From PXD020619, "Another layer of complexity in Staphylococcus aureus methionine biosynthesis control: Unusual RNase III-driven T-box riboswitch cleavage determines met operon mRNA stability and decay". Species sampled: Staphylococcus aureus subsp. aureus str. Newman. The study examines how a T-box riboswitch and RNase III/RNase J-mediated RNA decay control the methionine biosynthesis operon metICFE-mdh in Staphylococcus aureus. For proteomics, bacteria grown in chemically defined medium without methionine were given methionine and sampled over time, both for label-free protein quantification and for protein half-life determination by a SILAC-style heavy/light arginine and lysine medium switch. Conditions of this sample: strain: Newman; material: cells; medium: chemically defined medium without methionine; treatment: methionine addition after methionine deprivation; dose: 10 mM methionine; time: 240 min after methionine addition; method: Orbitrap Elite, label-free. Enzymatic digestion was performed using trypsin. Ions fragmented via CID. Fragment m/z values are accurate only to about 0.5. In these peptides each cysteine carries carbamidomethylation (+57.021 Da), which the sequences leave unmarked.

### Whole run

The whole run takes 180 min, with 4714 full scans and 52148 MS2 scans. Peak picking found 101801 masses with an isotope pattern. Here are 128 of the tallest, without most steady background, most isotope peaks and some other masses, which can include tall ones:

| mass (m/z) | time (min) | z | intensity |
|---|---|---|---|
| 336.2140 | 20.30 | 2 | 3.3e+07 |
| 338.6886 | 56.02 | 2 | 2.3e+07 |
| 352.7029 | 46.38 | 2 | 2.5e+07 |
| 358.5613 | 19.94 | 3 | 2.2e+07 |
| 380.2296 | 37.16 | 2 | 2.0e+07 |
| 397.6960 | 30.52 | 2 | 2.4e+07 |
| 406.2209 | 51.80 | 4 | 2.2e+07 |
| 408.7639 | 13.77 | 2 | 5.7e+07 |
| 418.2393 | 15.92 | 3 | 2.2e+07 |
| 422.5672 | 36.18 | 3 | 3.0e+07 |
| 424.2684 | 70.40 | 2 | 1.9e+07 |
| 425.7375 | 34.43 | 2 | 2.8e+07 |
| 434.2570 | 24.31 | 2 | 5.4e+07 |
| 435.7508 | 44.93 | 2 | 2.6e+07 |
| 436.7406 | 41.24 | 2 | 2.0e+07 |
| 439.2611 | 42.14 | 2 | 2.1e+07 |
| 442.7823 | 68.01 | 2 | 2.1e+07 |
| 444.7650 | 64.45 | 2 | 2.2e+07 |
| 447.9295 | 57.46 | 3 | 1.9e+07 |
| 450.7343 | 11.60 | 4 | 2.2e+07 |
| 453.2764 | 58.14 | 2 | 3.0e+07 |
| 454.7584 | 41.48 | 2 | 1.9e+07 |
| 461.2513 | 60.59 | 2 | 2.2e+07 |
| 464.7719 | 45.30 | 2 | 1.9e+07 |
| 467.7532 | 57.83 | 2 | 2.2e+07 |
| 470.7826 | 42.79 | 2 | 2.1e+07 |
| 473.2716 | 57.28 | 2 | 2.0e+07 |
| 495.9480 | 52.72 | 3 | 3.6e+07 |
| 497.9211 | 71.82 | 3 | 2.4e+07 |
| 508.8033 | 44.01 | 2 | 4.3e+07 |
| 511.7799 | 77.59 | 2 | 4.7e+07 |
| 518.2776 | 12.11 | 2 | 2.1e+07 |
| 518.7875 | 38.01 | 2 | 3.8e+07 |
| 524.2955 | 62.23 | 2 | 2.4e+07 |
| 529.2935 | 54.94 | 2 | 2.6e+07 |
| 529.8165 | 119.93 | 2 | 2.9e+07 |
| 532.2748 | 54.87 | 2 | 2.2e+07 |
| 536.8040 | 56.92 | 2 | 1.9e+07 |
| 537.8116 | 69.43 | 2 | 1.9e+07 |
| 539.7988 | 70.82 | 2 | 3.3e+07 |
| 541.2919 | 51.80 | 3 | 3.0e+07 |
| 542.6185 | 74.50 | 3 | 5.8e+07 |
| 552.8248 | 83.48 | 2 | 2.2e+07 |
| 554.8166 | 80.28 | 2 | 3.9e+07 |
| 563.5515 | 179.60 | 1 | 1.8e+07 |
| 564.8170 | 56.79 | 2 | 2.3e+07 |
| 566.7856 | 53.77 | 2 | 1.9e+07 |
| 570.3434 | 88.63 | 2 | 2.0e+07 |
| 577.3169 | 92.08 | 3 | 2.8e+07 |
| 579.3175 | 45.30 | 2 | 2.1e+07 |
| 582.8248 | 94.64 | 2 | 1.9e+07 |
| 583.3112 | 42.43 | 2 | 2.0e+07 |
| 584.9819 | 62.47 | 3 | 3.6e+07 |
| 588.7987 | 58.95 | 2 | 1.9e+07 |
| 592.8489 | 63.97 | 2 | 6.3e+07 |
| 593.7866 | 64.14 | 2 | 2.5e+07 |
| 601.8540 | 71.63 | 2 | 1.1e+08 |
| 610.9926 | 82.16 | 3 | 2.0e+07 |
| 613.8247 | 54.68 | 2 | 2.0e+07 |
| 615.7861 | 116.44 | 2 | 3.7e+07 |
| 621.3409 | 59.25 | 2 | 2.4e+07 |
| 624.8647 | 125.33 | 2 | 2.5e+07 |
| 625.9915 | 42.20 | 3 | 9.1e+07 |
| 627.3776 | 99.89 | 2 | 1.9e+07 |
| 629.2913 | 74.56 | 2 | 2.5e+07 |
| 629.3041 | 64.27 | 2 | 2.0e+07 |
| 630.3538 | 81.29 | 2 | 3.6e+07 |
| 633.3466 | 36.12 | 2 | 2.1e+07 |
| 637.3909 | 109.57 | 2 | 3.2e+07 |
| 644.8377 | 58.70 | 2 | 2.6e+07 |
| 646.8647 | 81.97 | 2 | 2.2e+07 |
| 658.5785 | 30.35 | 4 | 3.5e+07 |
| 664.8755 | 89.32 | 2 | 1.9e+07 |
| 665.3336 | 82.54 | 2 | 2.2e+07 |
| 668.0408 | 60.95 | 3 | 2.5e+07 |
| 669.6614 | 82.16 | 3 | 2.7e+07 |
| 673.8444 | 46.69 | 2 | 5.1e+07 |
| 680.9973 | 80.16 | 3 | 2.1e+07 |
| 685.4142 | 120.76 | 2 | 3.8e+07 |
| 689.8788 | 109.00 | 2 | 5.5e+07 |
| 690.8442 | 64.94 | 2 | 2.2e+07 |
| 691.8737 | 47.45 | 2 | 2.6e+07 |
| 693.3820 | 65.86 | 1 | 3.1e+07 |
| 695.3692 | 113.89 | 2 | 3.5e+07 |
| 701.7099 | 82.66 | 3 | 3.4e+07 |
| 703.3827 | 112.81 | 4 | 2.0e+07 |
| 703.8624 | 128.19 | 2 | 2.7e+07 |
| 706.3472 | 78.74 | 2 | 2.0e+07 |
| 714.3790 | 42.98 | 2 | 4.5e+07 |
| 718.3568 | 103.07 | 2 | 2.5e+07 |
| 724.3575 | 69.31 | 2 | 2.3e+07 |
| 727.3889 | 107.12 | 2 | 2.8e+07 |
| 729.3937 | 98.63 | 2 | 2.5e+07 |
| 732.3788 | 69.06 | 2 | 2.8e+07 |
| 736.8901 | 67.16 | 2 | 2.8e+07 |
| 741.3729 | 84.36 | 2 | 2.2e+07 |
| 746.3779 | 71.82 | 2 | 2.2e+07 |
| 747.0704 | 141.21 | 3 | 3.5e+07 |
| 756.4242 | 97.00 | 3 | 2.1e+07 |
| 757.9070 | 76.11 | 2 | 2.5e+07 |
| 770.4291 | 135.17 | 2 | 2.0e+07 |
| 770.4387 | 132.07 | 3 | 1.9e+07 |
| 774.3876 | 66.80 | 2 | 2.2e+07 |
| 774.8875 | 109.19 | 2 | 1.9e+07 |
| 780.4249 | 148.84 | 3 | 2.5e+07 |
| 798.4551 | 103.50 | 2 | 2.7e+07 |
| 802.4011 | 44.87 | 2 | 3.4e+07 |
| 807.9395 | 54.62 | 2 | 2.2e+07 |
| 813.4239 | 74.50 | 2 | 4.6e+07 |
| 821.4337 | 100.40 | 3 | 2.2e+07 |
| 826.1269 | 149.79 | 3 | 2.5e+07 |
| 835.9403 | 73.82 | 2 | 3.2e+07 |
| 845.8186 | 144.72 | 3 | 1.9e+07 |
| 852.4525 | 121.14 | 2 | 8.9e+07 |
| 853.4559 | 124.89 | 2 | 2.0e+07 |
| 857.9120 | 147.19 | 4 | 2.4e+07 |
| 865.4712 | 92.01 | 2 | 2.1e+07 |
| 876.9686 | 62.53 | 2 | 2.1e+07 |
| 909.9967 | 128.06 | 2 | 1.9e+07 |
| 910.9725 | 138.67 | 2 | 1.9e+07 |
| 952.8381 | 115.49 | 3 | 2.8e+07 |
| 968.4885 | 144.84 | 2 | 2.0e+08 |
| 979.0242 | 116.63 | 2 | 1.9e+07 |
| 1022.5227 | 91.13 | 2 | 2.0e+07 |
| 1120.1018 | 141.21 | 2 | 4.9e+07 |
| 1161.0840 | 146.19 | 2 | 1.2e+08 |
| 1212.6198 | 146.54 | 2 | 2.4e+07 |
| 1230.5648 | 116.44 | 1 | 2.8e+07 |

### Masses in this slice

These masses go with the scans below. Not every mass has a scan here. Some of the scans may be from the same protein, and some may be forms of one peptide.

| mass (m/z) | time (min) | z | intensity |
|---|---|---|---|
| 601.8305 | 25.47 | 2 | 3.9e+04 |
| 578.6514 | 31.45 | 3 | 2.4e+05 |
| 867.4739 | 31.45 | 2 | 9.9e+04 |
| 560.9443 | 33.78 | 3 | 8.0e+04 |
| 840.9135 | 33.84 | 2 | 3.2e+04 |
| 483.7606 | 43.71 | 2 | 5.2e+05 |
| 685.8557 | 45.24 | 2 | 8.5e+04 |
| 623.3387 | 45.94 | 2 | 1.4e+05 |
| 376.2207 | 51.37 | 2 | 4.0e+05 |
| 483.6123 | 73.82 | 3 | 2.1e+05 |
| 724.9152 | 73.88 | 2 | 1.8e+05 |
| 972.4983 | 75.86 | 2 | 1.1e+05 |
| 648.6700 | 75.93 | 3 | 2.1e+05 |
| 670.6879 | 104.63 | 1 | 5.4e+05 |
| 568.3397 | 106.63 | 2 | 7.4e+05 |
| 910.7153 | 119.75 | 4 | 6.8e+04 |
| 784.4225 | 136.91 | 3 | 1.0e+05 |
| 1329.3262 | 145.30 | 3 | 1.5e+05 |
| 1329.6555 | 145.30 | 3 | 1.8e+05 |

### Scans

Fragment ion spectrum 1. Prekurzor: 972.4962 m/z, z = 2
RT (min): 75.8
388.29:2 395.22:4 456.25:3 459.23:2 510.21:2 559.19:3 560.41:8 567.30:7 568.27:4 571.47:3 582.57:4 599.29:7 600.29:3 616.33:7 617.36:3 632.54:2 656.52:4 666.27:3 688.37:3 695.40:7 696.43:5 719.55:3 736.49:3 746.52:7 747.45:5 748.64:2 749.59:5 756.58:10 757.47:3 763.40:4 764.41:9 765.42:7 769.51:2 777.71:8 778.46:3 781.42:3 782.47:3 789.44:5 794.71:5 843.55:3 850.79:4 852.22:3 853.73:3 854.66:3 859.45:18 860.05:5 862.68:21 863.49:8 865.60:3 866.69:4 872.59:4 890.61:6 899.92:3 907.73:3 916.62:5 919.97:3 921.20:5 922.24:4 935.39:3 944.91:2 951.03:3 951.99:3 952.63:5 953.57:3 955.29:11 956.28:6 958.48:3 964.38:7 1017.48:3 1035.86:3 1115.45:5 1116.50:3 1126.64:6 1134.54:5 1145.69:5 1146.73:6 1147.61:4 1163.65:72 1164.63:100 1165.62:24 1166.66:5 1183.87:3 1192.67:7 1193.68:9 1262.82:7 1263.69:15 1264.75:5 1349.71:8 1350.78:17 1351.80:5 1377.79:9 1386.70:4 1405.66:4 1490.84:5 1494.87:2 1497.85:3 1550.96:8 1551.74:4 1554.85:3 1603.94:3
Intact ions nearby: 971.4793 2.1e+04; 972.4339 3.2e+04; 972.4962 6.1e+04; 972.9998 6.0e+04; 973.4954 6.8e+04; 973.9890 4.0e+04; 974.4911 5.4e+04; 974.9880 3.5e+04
Proposed sequence: LNYGFSVPNSAVKGDTFK
Estimated confidence: 0.99
Next best: none
Protein: Clumping factor A (clfA, Q53653)
Annotated peaks: 395.22 y3; 510.21 y4; 695.40 y6; 763.40 b7-H2O; 764.41 b7-NH3; 781.42 b7; 865.60 y8; 952.63 y9; 953.57 y9 isotope; 1145.69 y11-H2O; 1163.65 y11; 1349.71 y13; 1377.79 b13

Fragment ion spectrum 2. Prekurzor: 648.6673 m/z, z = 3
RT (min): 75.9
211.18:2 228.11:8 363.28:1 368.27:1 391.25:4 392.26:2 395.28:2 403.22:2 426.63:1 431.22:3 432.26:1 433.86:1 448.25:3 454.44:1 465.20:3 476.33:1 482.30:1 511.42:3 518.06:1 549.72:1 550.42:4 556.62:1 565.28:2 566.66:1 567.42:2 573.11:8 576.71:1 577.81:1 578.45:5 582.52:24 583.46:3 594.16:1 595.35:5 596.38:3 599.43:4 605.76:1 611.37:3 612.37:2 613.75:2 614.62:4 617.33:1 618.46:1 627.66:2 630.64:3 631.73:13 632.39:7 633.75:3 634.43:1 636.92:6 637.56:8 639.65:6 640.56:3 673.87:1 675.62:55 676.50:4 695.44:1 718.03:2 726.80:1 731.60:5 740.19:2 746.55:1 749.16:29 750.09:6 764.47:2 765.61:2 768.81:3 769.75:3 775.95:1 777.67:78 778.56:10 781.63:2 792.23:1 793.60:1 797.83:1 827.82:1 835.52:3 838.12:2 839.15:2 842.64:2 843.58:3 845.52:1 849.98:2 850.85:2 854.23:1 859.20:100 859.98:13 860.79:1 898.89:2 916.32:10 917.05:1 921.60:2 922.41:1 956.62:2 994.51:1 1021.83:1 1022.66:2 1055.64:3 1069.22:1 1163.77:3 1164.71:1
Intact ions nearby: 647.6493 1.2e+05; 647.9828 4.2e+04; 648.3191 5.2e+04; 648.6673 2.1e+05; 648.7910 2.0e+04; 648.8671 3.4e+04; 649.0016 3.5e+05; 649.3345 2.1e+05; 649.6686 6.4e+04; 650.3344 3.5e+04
Proposed sequence: LNYGFSVPNSAVKGDTFK
Estimated confidence: 0.99
Next best: none
Protein: Clumping factor A (clfA, Q53653)
Annotated peaks: 228.11 b2; 391.25 b3; 392.26 b3 isotope; 431.22 b4-NH3; 432.26 b4-NH3 isotope; 448.25 b4; 582.52 y11++; 595.35 b5; 631.73 y12++; 675.62 y13++; 749.16 y14++; 777.67 y15++; 859.20 y16++; 916.32 y17++; 1163.77 y11; 1164.71 y11 isotope

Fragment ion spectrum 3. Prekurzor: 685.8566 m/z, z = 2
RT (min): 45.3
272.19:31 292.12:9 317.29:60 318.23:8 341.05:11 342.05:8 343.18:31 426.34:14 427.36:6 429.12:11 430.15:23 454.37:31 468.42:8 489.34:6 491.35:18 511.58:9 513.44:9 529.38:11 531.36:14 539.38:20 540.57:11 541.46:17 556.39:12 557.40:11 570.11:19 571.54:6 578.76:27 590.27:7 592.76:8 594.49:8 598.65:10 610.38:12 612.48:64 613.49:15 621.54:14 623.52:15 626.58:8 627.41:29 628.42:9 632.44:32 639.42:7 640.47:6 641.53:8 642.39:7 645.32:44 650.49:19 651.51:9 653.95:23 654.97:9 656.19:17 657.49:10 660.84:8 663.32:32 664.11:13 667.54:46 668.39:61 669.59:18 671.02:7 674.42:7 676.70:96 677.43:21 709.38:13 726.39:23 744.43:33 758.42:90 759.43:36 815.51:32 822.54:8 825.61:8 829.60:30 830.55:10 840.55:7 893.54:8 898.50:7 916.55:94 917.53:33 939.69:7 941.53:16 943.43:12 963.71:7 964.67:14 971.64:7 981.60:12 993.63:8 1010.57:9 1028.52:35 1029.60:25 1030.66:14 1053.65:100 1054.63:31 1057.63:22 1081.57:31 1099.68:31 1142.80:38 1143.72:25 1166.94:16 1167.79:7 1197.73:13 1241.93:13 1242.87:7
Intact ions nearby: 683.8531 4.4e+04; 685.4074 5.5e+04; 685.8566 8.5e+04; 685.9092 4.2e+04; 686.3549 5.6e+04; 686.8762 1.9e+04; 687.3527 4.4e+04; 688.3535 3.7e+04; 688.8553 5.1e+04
Proposed sequence: DVVNQAVNTSAPR
Estimated confidence: 0.99
Next best: none
Protein: Clumping factor A (clfA, Q53653)
Annotated peaks: 272.19 y2; 343.18 y3; 430.15 y4; 529.38 y10++; 531.36 y5; 556.39 b5; 610.38 b6-NH3; 627.41 b6; 628.42 b6 isotope; 645.32 y6; 676.70 precursor-H2O++; 709.38 b7-NH3; 726.39 b7; 744.43 y7; 815.51 y8; 822.54 b8-H2O; 840.55 b8; 941.53 b9; 943.43 y9; 1010.57 b10-H2O; 1028.52 b10; 1029.60 b10 isotope; 1057.63 y10; 1081.57 b11-H2O; 1099.68 b11

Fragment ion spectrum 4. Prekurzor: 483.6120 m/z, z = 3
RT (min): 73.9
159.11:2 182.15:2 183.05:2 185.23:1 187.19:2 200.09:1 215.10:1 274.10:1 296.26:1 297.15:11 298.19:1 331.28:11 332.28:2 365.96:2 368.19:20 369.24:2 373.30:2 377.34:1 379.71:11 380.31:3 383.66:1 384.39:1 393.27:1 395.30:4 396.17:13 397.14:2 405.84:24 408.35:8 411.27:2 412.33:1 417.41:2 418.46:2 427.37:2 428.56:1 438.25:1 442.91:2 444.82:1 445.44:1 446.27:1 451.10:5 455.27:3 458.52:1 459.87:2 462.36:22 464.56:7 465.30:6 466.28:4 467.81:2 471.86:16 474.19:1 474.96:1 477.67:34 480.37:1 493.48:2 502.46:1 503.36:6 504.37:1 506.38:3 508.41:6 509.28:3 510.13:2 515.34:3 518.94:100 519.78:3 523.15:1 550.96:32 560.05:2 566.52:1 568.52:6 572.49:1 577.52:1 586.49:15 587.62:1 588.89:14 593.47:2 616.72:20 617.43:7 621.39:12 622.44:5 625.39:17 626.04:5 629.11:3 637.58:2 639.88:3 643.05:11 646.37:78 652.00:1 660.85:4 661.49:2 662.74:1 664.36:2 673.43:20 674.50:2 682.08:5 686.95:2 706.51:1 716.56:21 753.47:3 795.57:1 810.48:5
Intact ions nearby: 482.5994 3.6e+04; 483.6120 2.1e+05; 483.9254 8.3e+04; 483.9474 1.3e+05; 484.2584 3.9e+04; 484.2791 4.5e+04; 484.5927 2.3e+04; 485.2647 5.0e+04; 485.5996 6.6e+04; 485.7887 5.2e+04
Proposed sequence: QANVILHGIGDALK
Estimated confidence: 0.99
Next best: none
Protein: Glycolytic operon regulator (gapR, A0A0H3K7L1)
Annotated peaks: 297.15 b3-NH3; 331.28 y3; 379.71 b7-H2O++ or y11+++; 395.30 b4-H2O; 396.17 b4-NH3; 397.14 b4-NH3 isotope; 405.84 y8++; 462.36 y9++; 477.67 precursor-H2O+++; 503.36 y5; 504.37 y5 isotope; 508.41 b5-H2O; 518.94 y10++; 550.96 b11-H2O++; 568.52 y11++; 586.49 b12-H2O++; 621.39 b6-H2O; 625.39 y12++; 643.05 b13-H2O++; 673.43 y7; 674.50 y7 isotope; 810.48 y8

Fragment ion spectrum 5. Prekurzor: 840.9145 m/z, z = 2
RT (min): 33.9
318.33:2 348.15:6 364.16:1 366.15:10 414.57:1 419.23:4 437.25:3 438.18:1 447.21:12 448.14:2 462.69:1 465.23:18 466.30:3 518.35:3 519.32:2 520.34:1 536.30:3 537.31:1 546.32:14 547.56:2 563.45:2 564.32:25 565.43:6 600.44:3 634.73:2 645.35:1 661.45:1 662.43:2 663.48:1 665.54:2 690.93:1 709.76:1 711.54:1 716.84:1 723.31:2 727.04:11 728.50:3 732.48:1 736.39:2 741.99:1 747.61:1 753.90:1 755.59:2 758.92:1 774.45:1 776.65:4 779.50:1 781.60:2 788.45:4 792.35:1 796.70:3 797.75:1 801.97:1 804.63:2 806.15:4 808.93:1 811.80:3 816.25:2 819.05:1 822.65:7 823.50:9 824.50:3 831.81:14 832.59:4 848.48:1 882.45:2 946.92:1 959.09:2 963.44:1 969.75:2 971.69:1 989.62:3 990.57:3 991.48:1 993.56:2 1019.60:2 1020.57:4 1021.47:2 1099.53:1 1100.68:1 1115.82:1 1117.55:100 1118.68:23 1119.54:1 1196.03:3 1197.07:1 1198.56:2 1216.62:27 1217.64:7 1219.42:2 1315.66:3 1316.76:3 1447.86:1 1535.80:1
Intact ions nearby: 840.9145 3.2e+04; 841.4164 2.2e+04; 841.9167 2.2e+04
Proposed sequence: EVHVVPGDADNSQSVK
Estimated confidence: 0.99
Next best: none
Protein: Glycolytic operon regulator (gapR, A0A0H3K7L1)
Annotated peaks: 348.15 b3-H2O; 366.15 b3; 437.25 a4; 447.21 b4-H2O; 448.14 b4-H2O isotope; 465.23 b4; 466.30 b4 isotope; 536.30 a5; 546.32 b5-H2O; 564.32 b5; 565.43 b5 isotope; 662.43 y6; 663.48 y6 isotope; 727.04 y14++; 776.65 y15++; 831.81 precursor-H2O++; 1019.60 b10; 1020.57 y10; 1021.47 y10 isotope; 1117.55 y11; 1118.68 y11 isotope; 1216.62 y12; 1217.64 y12 isotope; 1315.66 y13; 1316.76 y13 isotope

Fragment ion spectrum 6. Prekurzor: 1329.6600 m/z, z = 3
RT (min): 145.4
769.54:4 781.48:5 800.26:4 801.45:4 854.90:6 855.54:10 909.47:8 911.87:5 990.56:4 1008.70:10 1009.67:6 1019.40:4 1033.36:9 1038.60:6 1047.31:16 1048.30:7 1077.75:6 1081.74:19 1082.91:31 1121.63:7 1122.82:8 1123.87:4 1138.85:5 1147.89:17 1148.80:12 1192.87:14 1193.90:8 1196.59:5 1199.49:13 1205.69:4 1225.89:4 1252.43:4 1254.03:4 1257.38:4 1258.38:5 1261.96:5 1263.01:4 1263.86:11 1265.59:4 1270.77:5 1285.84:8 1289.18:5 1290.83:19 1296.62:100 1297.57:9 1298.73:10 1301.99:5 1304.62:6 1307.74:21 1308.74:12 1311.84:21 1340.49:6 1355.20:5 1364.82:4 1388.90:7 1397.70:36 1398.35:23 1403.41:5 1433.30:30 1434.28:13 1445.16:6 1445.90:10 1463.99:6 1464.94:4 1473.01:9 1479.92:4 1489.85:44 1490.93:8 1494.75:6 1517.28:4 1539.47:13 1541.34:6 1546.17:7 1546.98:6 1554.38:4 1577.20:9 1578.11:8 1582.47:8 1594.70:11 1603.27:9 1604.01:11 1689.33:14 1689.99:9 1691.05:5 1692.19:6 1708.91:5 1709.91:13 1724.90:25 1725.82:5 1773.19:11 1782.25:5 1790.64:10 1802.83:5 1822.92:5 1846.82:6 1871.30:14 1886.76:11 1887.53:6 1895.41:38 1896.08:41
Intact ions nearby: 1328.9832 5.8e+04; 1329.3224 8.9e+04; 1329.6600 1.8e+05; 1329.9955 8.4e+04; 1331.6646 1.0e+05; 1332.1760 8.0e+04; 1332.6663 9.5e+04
Proposed sequence: VPPIMAGDQVLANGVIDSDGNVIYTFTDYVN(+0.98)TKDDVK with an M+2 precursor
Estimated confidence: 0.50
Next best: VPPIMAGDQVLANGVIDSDGN(+0.98)VIYTFTDYVNTKDDVK with an M+2 precursor (confidence 0.30); VPPIMAGDQVLAN(+0.98)GVIDSDGNVIYTFTDYVNTKDDVK with an M+2 precursor (confidence 0.10)
Protein: Clumping factor A (clfA, Q53653)
Annotated peaks (first sequence): 781.48 b8; 855.54 y14++; 1008.70 b10; 1009.67 b10 isotope; 1047.31 y18++; 1082.91 y9; 1121.63 b11; 1192.87 b12; 1193.90 b12 isotope; 1205.69 y21++; 1263.86 y35+++; 1298.73 y11; 1311.84 y23++; 1340.49 y24++; 1445.90 y12; 1603.27 y29++; 1709.91 y14; 1822.92 y15; 1895.41 y35++

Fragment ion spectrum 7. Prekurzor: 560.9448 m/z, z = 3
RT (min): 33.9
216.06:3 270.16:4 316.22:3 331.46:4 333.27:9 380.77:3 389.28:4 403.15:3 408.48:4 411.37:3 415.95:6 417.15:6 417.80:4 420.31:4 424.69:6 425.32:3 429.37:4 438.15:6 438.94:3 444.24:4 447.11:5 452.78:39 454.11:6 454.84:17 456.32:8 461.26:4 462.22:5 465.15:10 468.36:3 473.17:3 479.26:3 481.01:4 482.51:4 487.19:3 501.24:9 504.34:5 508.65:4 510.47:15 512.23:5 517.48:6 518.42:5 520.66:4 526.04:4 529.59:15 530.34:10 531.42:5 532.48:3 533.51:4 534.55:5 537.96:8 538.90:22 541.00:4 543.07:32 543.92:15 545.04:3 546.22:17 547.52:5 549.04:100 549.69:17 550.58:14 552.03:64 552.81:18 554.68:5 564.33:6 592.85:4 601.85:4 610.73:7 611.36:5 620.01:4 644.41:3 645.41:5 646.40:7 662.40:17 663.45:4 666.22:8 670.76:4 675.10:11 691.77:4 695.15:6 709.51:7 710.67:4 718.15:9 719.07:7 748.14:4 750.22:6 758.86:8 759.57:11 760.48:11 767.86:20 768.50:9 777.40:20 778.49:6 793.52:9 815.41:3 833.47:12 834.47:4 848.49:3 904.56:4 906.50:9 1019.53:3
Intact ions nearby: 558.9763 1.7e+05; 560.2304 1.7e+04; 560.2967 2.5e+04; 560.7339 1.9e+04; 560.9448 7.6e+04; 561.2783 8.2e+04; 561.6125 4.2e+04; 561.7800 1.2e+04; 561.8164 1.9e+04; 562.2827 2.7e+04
The same neutral mass as scan 5, at another charge and at about the same time. Shared peaks include scan 5's b4, b5, b10 and y6.
Proposed sequence: EVHVVPGDADNSQSVK
Estimated confidence: 0.99
Next best: none
Protein: Glycolytic operon regulator (gapR, A0A0H3K7L1)
Annotated peaks: 333.27 y3; 452.78 b9++; 461.26 y4; 465.15 b4; 501.24 b10-H2O++; 510.47 b10++; 546.22 b5-H2O; 564.33 b5; 662.40 y6; 663.45 y6 isotope; 675.10 b13++; 777.40 y7; 778.49 y7 isotope; 833.47 b8; 834.47 b8 isotope; 848.49 y8; 904.56 b9; 1019.53 b10

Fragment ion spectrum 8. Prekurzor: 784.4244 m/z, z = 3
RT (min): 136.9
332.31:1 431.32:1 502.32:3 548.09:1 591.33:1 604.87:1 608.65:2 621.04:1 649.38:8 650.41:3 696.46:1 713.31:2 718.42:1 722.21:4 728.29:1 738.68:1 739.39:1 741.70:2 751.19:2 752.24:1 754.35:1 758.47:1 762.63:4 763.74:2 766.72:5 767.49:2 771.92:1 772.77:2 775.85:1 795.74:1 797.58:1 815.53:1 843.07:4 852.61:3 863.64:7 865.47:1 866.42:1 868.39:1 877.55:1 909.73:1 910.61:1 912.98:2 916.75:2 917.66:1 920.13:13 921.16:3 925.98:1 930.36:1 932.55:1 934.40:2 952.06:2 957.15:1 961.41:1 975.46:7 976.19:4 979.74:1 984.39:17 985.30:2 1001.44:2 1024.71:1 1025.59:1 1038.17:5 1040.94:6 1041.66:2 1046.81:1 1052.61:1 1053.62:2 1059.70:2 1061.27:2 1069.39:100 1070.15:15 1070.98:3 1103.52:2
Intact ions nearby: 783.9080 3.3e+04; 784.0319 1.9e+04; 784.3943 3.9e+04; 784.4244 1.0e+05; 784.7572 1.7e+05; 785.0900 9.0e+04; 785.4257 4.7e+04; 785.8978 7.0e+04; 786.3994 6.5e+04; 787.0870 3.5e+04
Proposed sequence: TIGLQLEDLESKDFIFAVAGGK
Estimated confidence: 0.99
Next best: none
Protein: Glycolytic operon regulator (gapR, A0A0H3K7L1)
Annotated peaks: 502.32 y6; 649.38 y7; 650.41 y7 isotope; 722.21 b13++; 762.63 y8; 763.74 y8 isotope; 843.07 b15-H2O++; 863.64 y16++; 920.13 y17++; 984.39 y18++; 1040.94 y19++; 1069.39 y20++

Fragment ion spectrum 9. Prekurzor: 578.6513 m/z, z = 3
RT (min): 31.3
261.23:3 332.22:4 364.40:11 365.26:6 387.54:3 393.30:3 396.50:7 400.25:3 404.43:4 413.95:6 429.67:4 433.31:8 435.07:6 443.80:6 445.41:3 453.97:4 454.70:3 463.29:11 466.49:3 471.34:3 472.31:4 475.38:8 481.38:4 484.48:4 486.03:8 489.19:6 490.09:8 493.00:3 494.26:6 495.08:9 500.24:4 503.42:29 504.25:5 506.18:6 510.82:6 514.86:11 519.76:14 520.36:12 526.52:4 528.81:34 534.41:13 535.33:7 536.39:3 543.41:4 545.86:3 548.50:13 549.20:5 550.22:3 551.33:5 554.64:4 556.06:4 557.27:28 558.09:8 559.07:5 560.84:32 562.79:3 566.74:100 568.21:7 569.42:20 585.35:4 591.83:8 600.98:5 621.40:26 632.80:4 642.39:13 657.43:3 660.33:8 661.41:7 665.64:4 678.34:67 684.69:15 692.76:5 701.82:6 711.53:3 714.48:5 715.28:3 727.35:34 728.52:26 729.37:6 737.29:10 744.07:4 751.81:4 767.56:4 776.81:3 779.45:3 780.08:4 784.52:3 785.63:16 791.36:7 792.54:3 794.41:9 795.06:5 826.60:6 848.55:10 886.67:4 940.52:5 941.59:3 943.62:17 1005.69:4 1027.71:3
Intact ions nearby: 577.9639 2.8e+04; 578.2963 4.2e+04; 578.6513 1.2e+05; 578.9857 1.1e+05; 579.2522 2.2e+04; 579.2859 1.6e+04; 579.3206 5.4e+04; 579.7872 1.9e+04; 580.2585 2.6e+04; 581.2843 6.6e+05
Proposed sequence: KTGNVTLATGIGSTTANK
Estimated confidence: 0.99
Next best: none
Protein: Clumping factor A (clfA, Q53653)
Annotated peaks: 261.23 y2; 332.22 y3; 433.31 y4; 475.38 y10++; 528.81 b11++; 534.41 y5; 548.50 b12-H2O++; 557.27 b12++; 621.40 y6; 642.39 b14-H2O++; 660.33 y7-H2O; 678.34 y7; 714.48 b7; 737.29 b16++; 767.56 b8-H2O; 785.63 b8 or b17-H2O++; 794.41 b17++ or y17-H2O++; 848.55 y9; 886.67 b9; 943.62 b10

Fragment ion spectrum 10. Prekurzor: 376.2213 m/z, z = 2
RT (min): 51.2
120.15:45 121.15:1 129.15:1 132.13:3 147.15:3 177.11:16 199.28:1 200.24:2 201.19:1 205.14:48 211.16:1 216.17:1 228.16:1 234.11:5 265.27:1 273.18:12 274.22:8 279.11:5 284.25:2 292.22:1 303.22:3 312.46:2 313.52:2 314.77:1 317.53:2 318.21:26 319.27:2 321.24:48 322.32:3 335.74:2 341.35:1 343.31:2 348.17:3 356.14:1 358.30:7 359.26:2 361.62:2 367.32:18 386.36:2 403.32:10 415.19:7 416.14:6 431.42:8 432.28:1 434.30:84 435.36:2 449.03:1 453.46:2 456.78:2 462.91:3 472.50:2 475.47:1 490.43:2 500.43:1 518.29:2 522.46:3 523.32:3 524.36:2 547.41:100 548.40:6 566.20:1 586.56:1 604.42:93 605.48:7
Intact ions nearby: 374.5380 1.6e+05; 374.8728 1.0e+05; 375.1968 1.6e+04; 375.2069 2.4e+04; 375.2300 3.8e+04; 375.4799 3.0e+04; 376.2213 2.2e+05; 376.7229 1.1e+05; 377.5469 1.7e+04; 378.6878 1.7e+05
Proposed sequence: FGLLSSK
Estimated confidence: 0.99
Next best: none
Protein: Clumping factor A (clfA, Q53653)
Annotated peaks: 147.15 y1; 177.11 a2; 205.14 b2; 234.11 y2; 318.21 b3; 321.24 y3; 367.32 precursor-H2O++; 403.32 a4; 431.42 b4; 432.28 b4 isotope; 434.30 y4; 435.36 y4 isotope; 547.41 y5; 548.40 y5 isotope; 604.42 y6

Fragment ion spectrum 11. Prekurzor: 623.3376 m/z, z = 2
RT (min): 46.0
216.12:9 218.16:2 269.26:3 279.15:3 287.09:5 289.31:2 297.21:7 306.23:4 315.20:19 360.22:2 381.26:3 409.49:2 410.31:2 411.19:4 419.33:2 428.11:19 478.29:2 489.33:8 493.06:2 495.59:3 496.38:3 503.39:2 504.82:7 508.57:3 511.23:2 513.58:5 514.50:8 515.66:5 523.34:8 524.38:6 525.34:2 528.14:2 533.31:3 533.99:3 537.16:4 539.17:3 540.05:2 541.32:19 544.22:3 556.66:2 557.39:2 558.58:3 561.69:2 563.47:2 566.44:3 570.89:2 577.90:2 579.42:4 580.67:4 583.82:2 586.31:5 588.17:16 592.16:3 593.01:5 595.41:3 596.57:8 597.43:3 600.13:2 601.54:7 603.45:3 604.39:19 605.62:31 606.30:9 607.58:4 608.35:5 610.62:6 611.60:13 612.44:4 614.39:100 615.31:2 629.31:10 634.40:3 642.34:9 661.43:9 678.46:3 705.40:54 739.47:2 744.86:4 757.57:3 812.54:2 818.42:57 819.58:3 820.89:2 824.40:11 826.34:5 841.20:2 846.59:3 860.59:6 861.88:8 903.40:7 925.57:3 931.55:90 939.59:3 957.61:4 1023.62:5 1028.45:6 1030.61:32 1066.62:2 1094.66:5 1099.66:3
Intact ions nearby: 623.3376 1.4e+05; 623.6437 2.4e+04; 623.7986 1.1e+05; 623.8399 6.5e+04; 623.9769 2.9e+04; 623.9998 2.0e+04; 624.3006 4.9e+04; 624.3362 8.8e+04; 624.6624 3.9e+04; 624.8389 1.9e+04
Proposed sequence: NTVLITDEAAAK
Estimated confidence: 0.99
Next best: none
Protein: Glycolytic operon regulator (gapR, A0A0H3K7L1)
Annotated peaks: 216.12 b2; 218.16 y2; 289.31 y3; 297.21 b3-H2O; 315.20 b3; 360.22 y4; 411.19 b4-NH3; 428.11 b4; 489.33 y5; 523.34 b5-H2O; 541.32 b5; 586.31 y6-H2O; 604.39 y6; 614.39 precursor-H2O++; 642.34 b6; 705.40 y7; 739.47 b7-H2O; 757.57 b7; 818.42 y8; 819.58 y8 isotope; 931.55 y9; 939.59 b9-H2O; 957.61 b9; 1030.61 y10; 1099.66 b11

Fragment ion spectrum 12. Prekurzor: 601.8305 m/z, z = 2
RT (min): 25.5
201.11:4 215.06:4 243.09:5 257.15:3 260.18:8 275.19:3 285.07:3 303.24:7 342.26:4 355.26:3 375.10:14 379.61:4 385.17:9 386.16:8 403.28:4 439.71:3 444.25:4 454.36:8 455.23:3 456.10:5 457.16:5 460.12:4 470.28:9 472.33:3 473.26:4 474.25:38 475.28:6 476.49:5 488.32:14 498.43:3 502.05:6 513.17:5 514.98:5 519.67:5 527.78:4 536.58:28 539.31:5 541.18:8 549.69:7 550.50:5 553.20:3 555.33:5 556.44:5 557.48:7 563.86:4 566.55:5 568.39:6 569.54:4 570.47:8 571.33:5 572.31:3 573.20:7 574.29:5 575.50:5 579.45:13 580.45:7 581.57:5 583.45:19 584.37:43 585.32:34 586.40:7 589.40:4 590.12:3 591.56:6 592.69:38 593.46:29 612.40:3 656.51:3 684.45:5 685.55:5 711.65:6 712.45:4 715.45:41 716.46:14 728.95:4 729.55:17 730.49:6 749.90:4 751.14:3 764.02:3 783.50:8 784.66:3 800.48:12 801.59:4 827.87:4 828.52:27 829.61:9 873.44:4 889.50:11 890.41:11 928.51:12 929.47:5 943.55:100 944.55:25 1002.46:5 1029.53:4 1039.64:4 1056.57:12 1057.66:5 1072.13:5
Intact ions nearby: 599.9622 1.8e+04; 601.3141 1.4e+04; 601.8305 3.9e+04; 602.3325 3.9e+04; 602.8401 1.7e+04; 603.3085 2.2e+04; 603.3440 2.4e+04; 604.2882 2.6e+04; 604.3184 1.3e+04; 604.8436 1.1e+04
Proposed sequence: MKDLLQAQQK
Estimated confidence: 0.99
Next best: none
Protein: Glycolytic operon regulator (gapR, A0A0H3K7L1)
Annotated peaks: 243.09 b2-NH3; 257.15 y2-H2O; 260.18 b2; 275.19 y2; 375.10 b3; 385.17 y3-H2O; 403.28 y3; 470.28 b4-H2O; 474.25 y4; 475.28 y4 isotope; 488.32 b4; 536.58 y9++; 583.45 b5-H2O; 584.37 b5-NH3; 592.69 precursor-H2O++; 715.45 y6; 716.46 y6 isotope; 729.55 b6; 730.49 b6 isotope; 783.50 b7-NH3; 784.66 b7-NH3 isotope; 800.48 b7; 801.59 b7 isotope; 828.52 y7; 829.61 y7 isotope; 928.51 b8; 929.47 b8 isotope; 943.55 y8; 944.55 y8 isotope; 1039.64 b9-NH3; 1056.57 b9; 1057.66 b9 isotope

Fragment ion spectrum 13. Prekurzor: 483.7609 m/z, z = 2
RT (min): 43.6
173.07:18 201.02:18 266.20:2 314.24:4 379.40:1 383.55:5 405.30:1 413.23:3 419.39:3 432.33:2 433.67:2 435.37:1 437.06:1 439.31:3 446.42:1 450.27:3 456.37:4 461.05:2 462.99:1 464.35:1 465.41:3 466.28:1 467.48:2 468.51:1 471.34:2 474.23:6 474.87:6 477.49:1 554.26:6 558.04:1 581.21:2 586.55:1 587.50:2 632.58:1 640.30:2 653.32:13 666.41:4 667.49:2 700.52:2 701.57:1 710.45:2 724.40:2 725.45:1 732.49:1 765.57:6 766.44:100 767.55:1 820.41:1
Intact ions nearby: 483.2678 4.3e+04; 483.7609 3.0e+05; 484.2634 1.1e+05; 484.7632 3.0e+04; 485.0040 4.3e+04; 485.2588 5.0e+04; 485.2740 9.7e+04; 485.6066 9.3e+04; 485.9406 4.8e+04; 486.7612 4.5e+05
Proposed sequence: TVLVDYEK
Estimated confidence: 0.99
Next best: none
Protein: Clumping factor A (clfA, Q53653)
Annotated peaks: 173.07 a2; 201.02 b2; 314.24 b3; 413.23 b4; 439.31 y3; 474.87 precursor-H2O++; 554.26 y4; 653.32 y5; 766.44 y6; 767.55 y6 isotope

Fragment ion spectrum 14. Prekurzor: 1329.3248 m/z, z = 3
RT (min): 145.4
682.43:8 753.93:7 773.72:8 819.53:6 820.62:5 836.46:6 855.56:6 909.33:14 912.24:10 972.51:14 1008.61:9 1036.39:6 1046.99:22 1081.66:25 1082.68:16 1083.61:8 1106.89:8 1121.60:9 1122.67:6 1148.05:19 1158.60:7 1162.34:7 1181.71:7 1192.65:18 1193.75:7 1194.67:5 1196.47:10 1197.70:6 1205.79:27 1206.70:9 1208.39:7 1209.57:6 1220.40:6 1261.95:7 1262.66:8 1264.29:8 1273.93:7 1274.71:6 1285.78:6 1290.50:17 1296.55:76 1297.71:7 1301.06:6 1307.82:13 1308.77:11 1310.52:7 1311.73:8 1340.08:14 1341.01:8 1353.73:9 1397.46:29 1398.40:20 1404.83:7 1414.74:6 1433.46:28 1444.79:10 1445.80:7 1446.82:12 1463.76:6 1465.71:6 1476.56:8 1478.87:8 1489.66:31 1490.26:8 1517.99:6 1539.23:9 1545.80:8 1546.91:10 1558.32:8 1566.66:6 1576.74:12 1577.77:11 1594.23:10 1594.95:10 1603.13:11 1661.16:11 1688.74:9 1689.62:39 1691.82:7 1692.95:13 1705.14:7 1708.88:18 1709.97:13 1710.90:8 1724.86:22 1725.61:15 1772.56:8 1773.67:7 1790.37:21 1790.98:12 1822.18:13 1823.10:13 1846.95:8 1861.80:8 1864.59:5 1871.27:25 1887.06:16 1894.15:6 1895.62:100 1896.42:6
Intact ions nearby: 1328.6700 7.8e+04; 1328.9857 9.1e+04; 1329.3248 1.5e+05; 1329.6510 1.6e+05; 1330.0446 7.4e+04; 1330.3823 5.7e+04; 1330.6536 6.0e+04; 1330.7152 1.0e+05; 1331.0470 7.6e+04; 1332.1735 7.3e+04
Proposed sequence: VPPIMAGDQVLANGVIDSDGN(+0.98)VIYTFTDYVNTKDDVK with an M+1 precursor
Estimated confidence: 0.50
Next best: VPPIMAGDQVLANGVIDSDGNVIYTFTDYVN(+0.98)TKDDVK with an M+1 precursor (confidence 0.35); VPPIMAGDQVLAN(+0.98)GVIDSDGNVIYTFTDYVNTKDDVK with an M+1 precursor (confidence 0.05)
Protein: Clumping factor A (clfA, Q53653)
Annotated peaks (first sequence): 773.72 y13++; 819.53 y7; 1008.61 b10; 1046.99 y18++; 1081.66 y9; 1121.60 b11; 1122.67 b11 isotope; 1148.05 y20++; 1192.65 b12; 1193.75 b12 isotope; 1205.79 y21++; 1311.73 y23++; 1340.08 y24++; 1397.46 y25++; 1444.79 y12; 1489.66 y27++; 1539.23 y28++; 1545.80 y13; 1603.13 y29++; 1688.74 y31++; 1708.88 y14; 1709.97 y14 isotope

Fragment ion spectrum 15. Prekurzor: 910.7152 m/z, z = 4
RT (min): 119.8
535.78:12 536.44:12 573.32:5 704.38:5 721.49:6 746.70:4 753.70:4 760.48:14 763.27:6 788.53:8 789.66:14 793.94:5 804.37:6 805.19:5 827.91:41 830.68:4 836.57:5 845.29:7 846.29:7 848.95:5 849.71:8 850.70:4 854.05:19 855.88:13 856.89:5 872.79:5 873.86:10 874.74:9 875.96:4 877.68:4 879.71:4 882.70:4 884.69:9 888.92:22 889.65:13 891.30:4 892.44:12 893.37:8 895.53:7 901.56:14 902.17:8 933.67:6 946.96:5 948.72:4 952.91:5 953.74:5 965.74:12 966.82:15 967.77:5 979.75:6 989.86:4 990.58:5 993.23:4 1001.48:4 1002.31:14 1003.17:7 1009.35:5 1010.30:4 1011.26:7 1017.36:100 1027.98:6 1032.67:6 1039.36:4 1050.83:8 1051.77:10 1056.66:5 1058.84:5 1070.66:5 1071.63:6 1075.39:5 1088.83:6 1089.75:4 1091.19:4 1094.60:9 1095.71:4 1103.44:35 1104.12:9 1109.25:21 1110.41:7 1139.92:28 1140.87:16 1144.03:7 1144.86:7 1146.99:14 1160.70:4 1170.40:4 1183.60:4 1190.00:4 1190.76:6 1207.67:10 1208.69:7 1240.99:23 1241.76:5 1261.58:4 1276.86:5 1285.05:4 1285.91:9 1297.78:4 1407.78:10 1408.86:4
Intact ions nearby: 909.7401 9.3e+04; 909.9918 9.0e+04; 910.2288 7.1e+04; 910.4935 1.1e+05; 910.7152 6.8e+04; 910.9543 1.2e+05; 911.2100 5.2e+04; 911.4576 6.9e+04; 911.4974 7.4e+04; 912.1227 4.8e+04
Proposed sequence: VEFPTDDDQITTPYIVVVN(+0.98)GHIDPNSKGDLALR
Estimated confidence: 0.50
Next best: VEFPTDDDQITTPYIVVVNGHIDPN(+0.98)SKGDLALR (confidence 0.05)
Too few site-determining ions to place the modification firmly.
Protein: a variant or close relative of Clumping factor A (clfA, Q53653), if the peptide is right
Annotated peaks (first sequence): 535.78 y10++; 760.48 y21+++; 827.91 y23+++; 854.05 y16++; 1017.36 b18++; 1070.66 y10; 1103.44 b20++; 1139.92 y21++; 1240.99 y23++; 1261.58 b11; 1285.91 b23++

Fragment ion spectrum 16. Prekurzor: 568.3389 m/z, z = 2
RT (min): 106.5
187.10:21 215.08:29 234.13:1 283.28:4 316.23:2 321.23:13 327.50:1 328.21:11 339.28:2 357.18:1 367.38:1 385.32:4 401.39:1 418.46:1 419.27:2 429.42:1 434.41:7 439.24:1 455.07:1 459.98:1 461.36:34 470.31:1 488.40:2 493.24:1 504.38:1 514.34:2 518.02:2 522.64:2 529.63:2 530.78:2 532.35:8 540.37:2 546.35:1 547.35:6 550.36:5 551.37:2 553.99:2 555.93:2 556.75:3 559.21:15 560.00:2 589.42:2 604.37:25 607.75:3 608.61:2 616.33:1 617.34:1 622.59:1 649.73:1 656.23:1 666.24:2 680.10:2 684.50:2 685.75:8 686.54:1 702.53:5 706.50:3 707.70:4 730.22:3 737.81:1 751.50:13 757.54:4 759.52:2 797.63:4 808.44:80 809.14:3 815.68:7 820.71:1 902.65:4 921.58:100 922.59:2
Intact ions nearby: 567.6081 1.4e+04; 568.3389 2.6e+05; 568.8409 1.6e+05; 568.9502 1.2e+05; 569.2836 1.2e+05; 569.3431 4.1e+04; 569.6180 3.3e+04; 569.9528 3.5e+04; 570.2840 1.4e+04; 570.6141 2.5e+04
Compared with scan 10, this peptide measures about 384.24 Da heavier. Recurring here: scan 10's y3, y4, y5 and y6. Moved by the same mass: scan 10's b3 to 702.53 (b7 here), b4 to 815.68 (b8 here).
Proposed sequence: TLIGFGLLSSK
Estimated confidence: 0.99
Next best: none
Protein: Clumping factor A (clfA, Q53653)
Annotated peaks: 187.10 a2; 215.08 b2; 321.23 y3; 328.21 b3; 385.32 b4; 434.41 y4; 461.36 y9++; 514.34 b5-H2O; 518.02 y10++; 532.35 b5; 547.35 y5; 559.21 precursor-H2O++; 604.37 y6; 684.50 b7-H2O; 702.53 b7; 751.50 y7; 797.63 b8-H2O; 808.44 y8; 815.68 b8; 902.65 b9; 921.58 y9; 922.59 y9 isotope

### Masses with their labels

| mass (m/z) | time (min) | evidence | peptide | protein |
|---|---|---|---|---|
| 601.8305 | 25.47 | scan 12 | MKDLLQAQQK | gapR |
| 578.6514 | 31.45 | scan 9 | KTGNVTLATGIGSTTANK | clfA |
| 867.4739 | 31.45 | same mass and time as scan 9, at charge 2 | KTGNVTLATGIGSTTANK | clfA |
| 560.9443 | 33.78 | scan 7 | EVHVVPGDADNSQSVK | gapR |
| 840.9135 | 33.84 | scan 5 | EVHVVPGDADNSQSVK | gapR |
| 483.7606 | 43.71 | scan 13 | TVLVDYEK | clfA |
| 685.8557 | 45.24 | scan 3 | DVVNQAVNTSAPR | clfA |
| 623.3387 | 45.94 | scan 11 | NTVLITDEAAAK | gapR |
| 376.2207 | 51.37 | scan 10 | FGLLSSK | clfA |
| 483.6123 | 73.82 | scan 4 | QANVILHGIGDALK | gapR |
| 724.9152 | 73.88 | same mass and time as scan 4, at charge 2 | QANVILHGIGDALK | gapR |
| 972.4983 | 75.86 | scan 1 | LNYGFSVPNSAVKGDTFK | clfA |
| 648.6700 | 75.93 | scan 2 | LNYGFSVPNSAVKGDTFK | clfA |
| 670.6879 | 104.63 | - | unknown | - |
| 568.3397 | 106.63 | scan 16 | TLIGFGLLSSK | clfA |
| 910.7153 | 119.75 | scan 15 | VEFPTDDDQITTPYIVVVN(+0.98)GHIDPNSKGDLALR (uncertain) | a variant or close relative of clfA, if the peptide is right |
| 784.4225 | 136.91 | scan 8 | TIGLQLEDLESKDFIFAVAGGK | gapR |
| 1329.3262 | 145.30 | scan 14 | VPPIMAGDQVLANGVIDSDGN(+0.98)VIYTFTDYVNTKDDVK with an M+1 precursor (uncertain) | clfA |
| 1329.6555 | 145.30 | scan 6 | VPPIMAGDQVLANGVIDSDGNVIYTFTDYVN(+0.98)TKDDVK with an M+2 precursor (uncertain) | clfA |

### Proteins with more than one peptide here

- Scans 1, 2, 3, 6, 9, 10, 13, 14 and 16: 7 peptides of Clumping factor A (clfA, Q53653). These scans cover residues 25-35, 200-212, 259-276, 294-330 and 346-371 of its 933 residues. Scan 15 may belong here too.
- Scans 4, 5, 7, 8, 11 and 12: 5 peptides of Glycolytic operon regulator (gapR, A0A0H3K7L1). These scans cover residues 1-10, 109-124, 231-244, 285-306 and 322-333 of its 337 residues.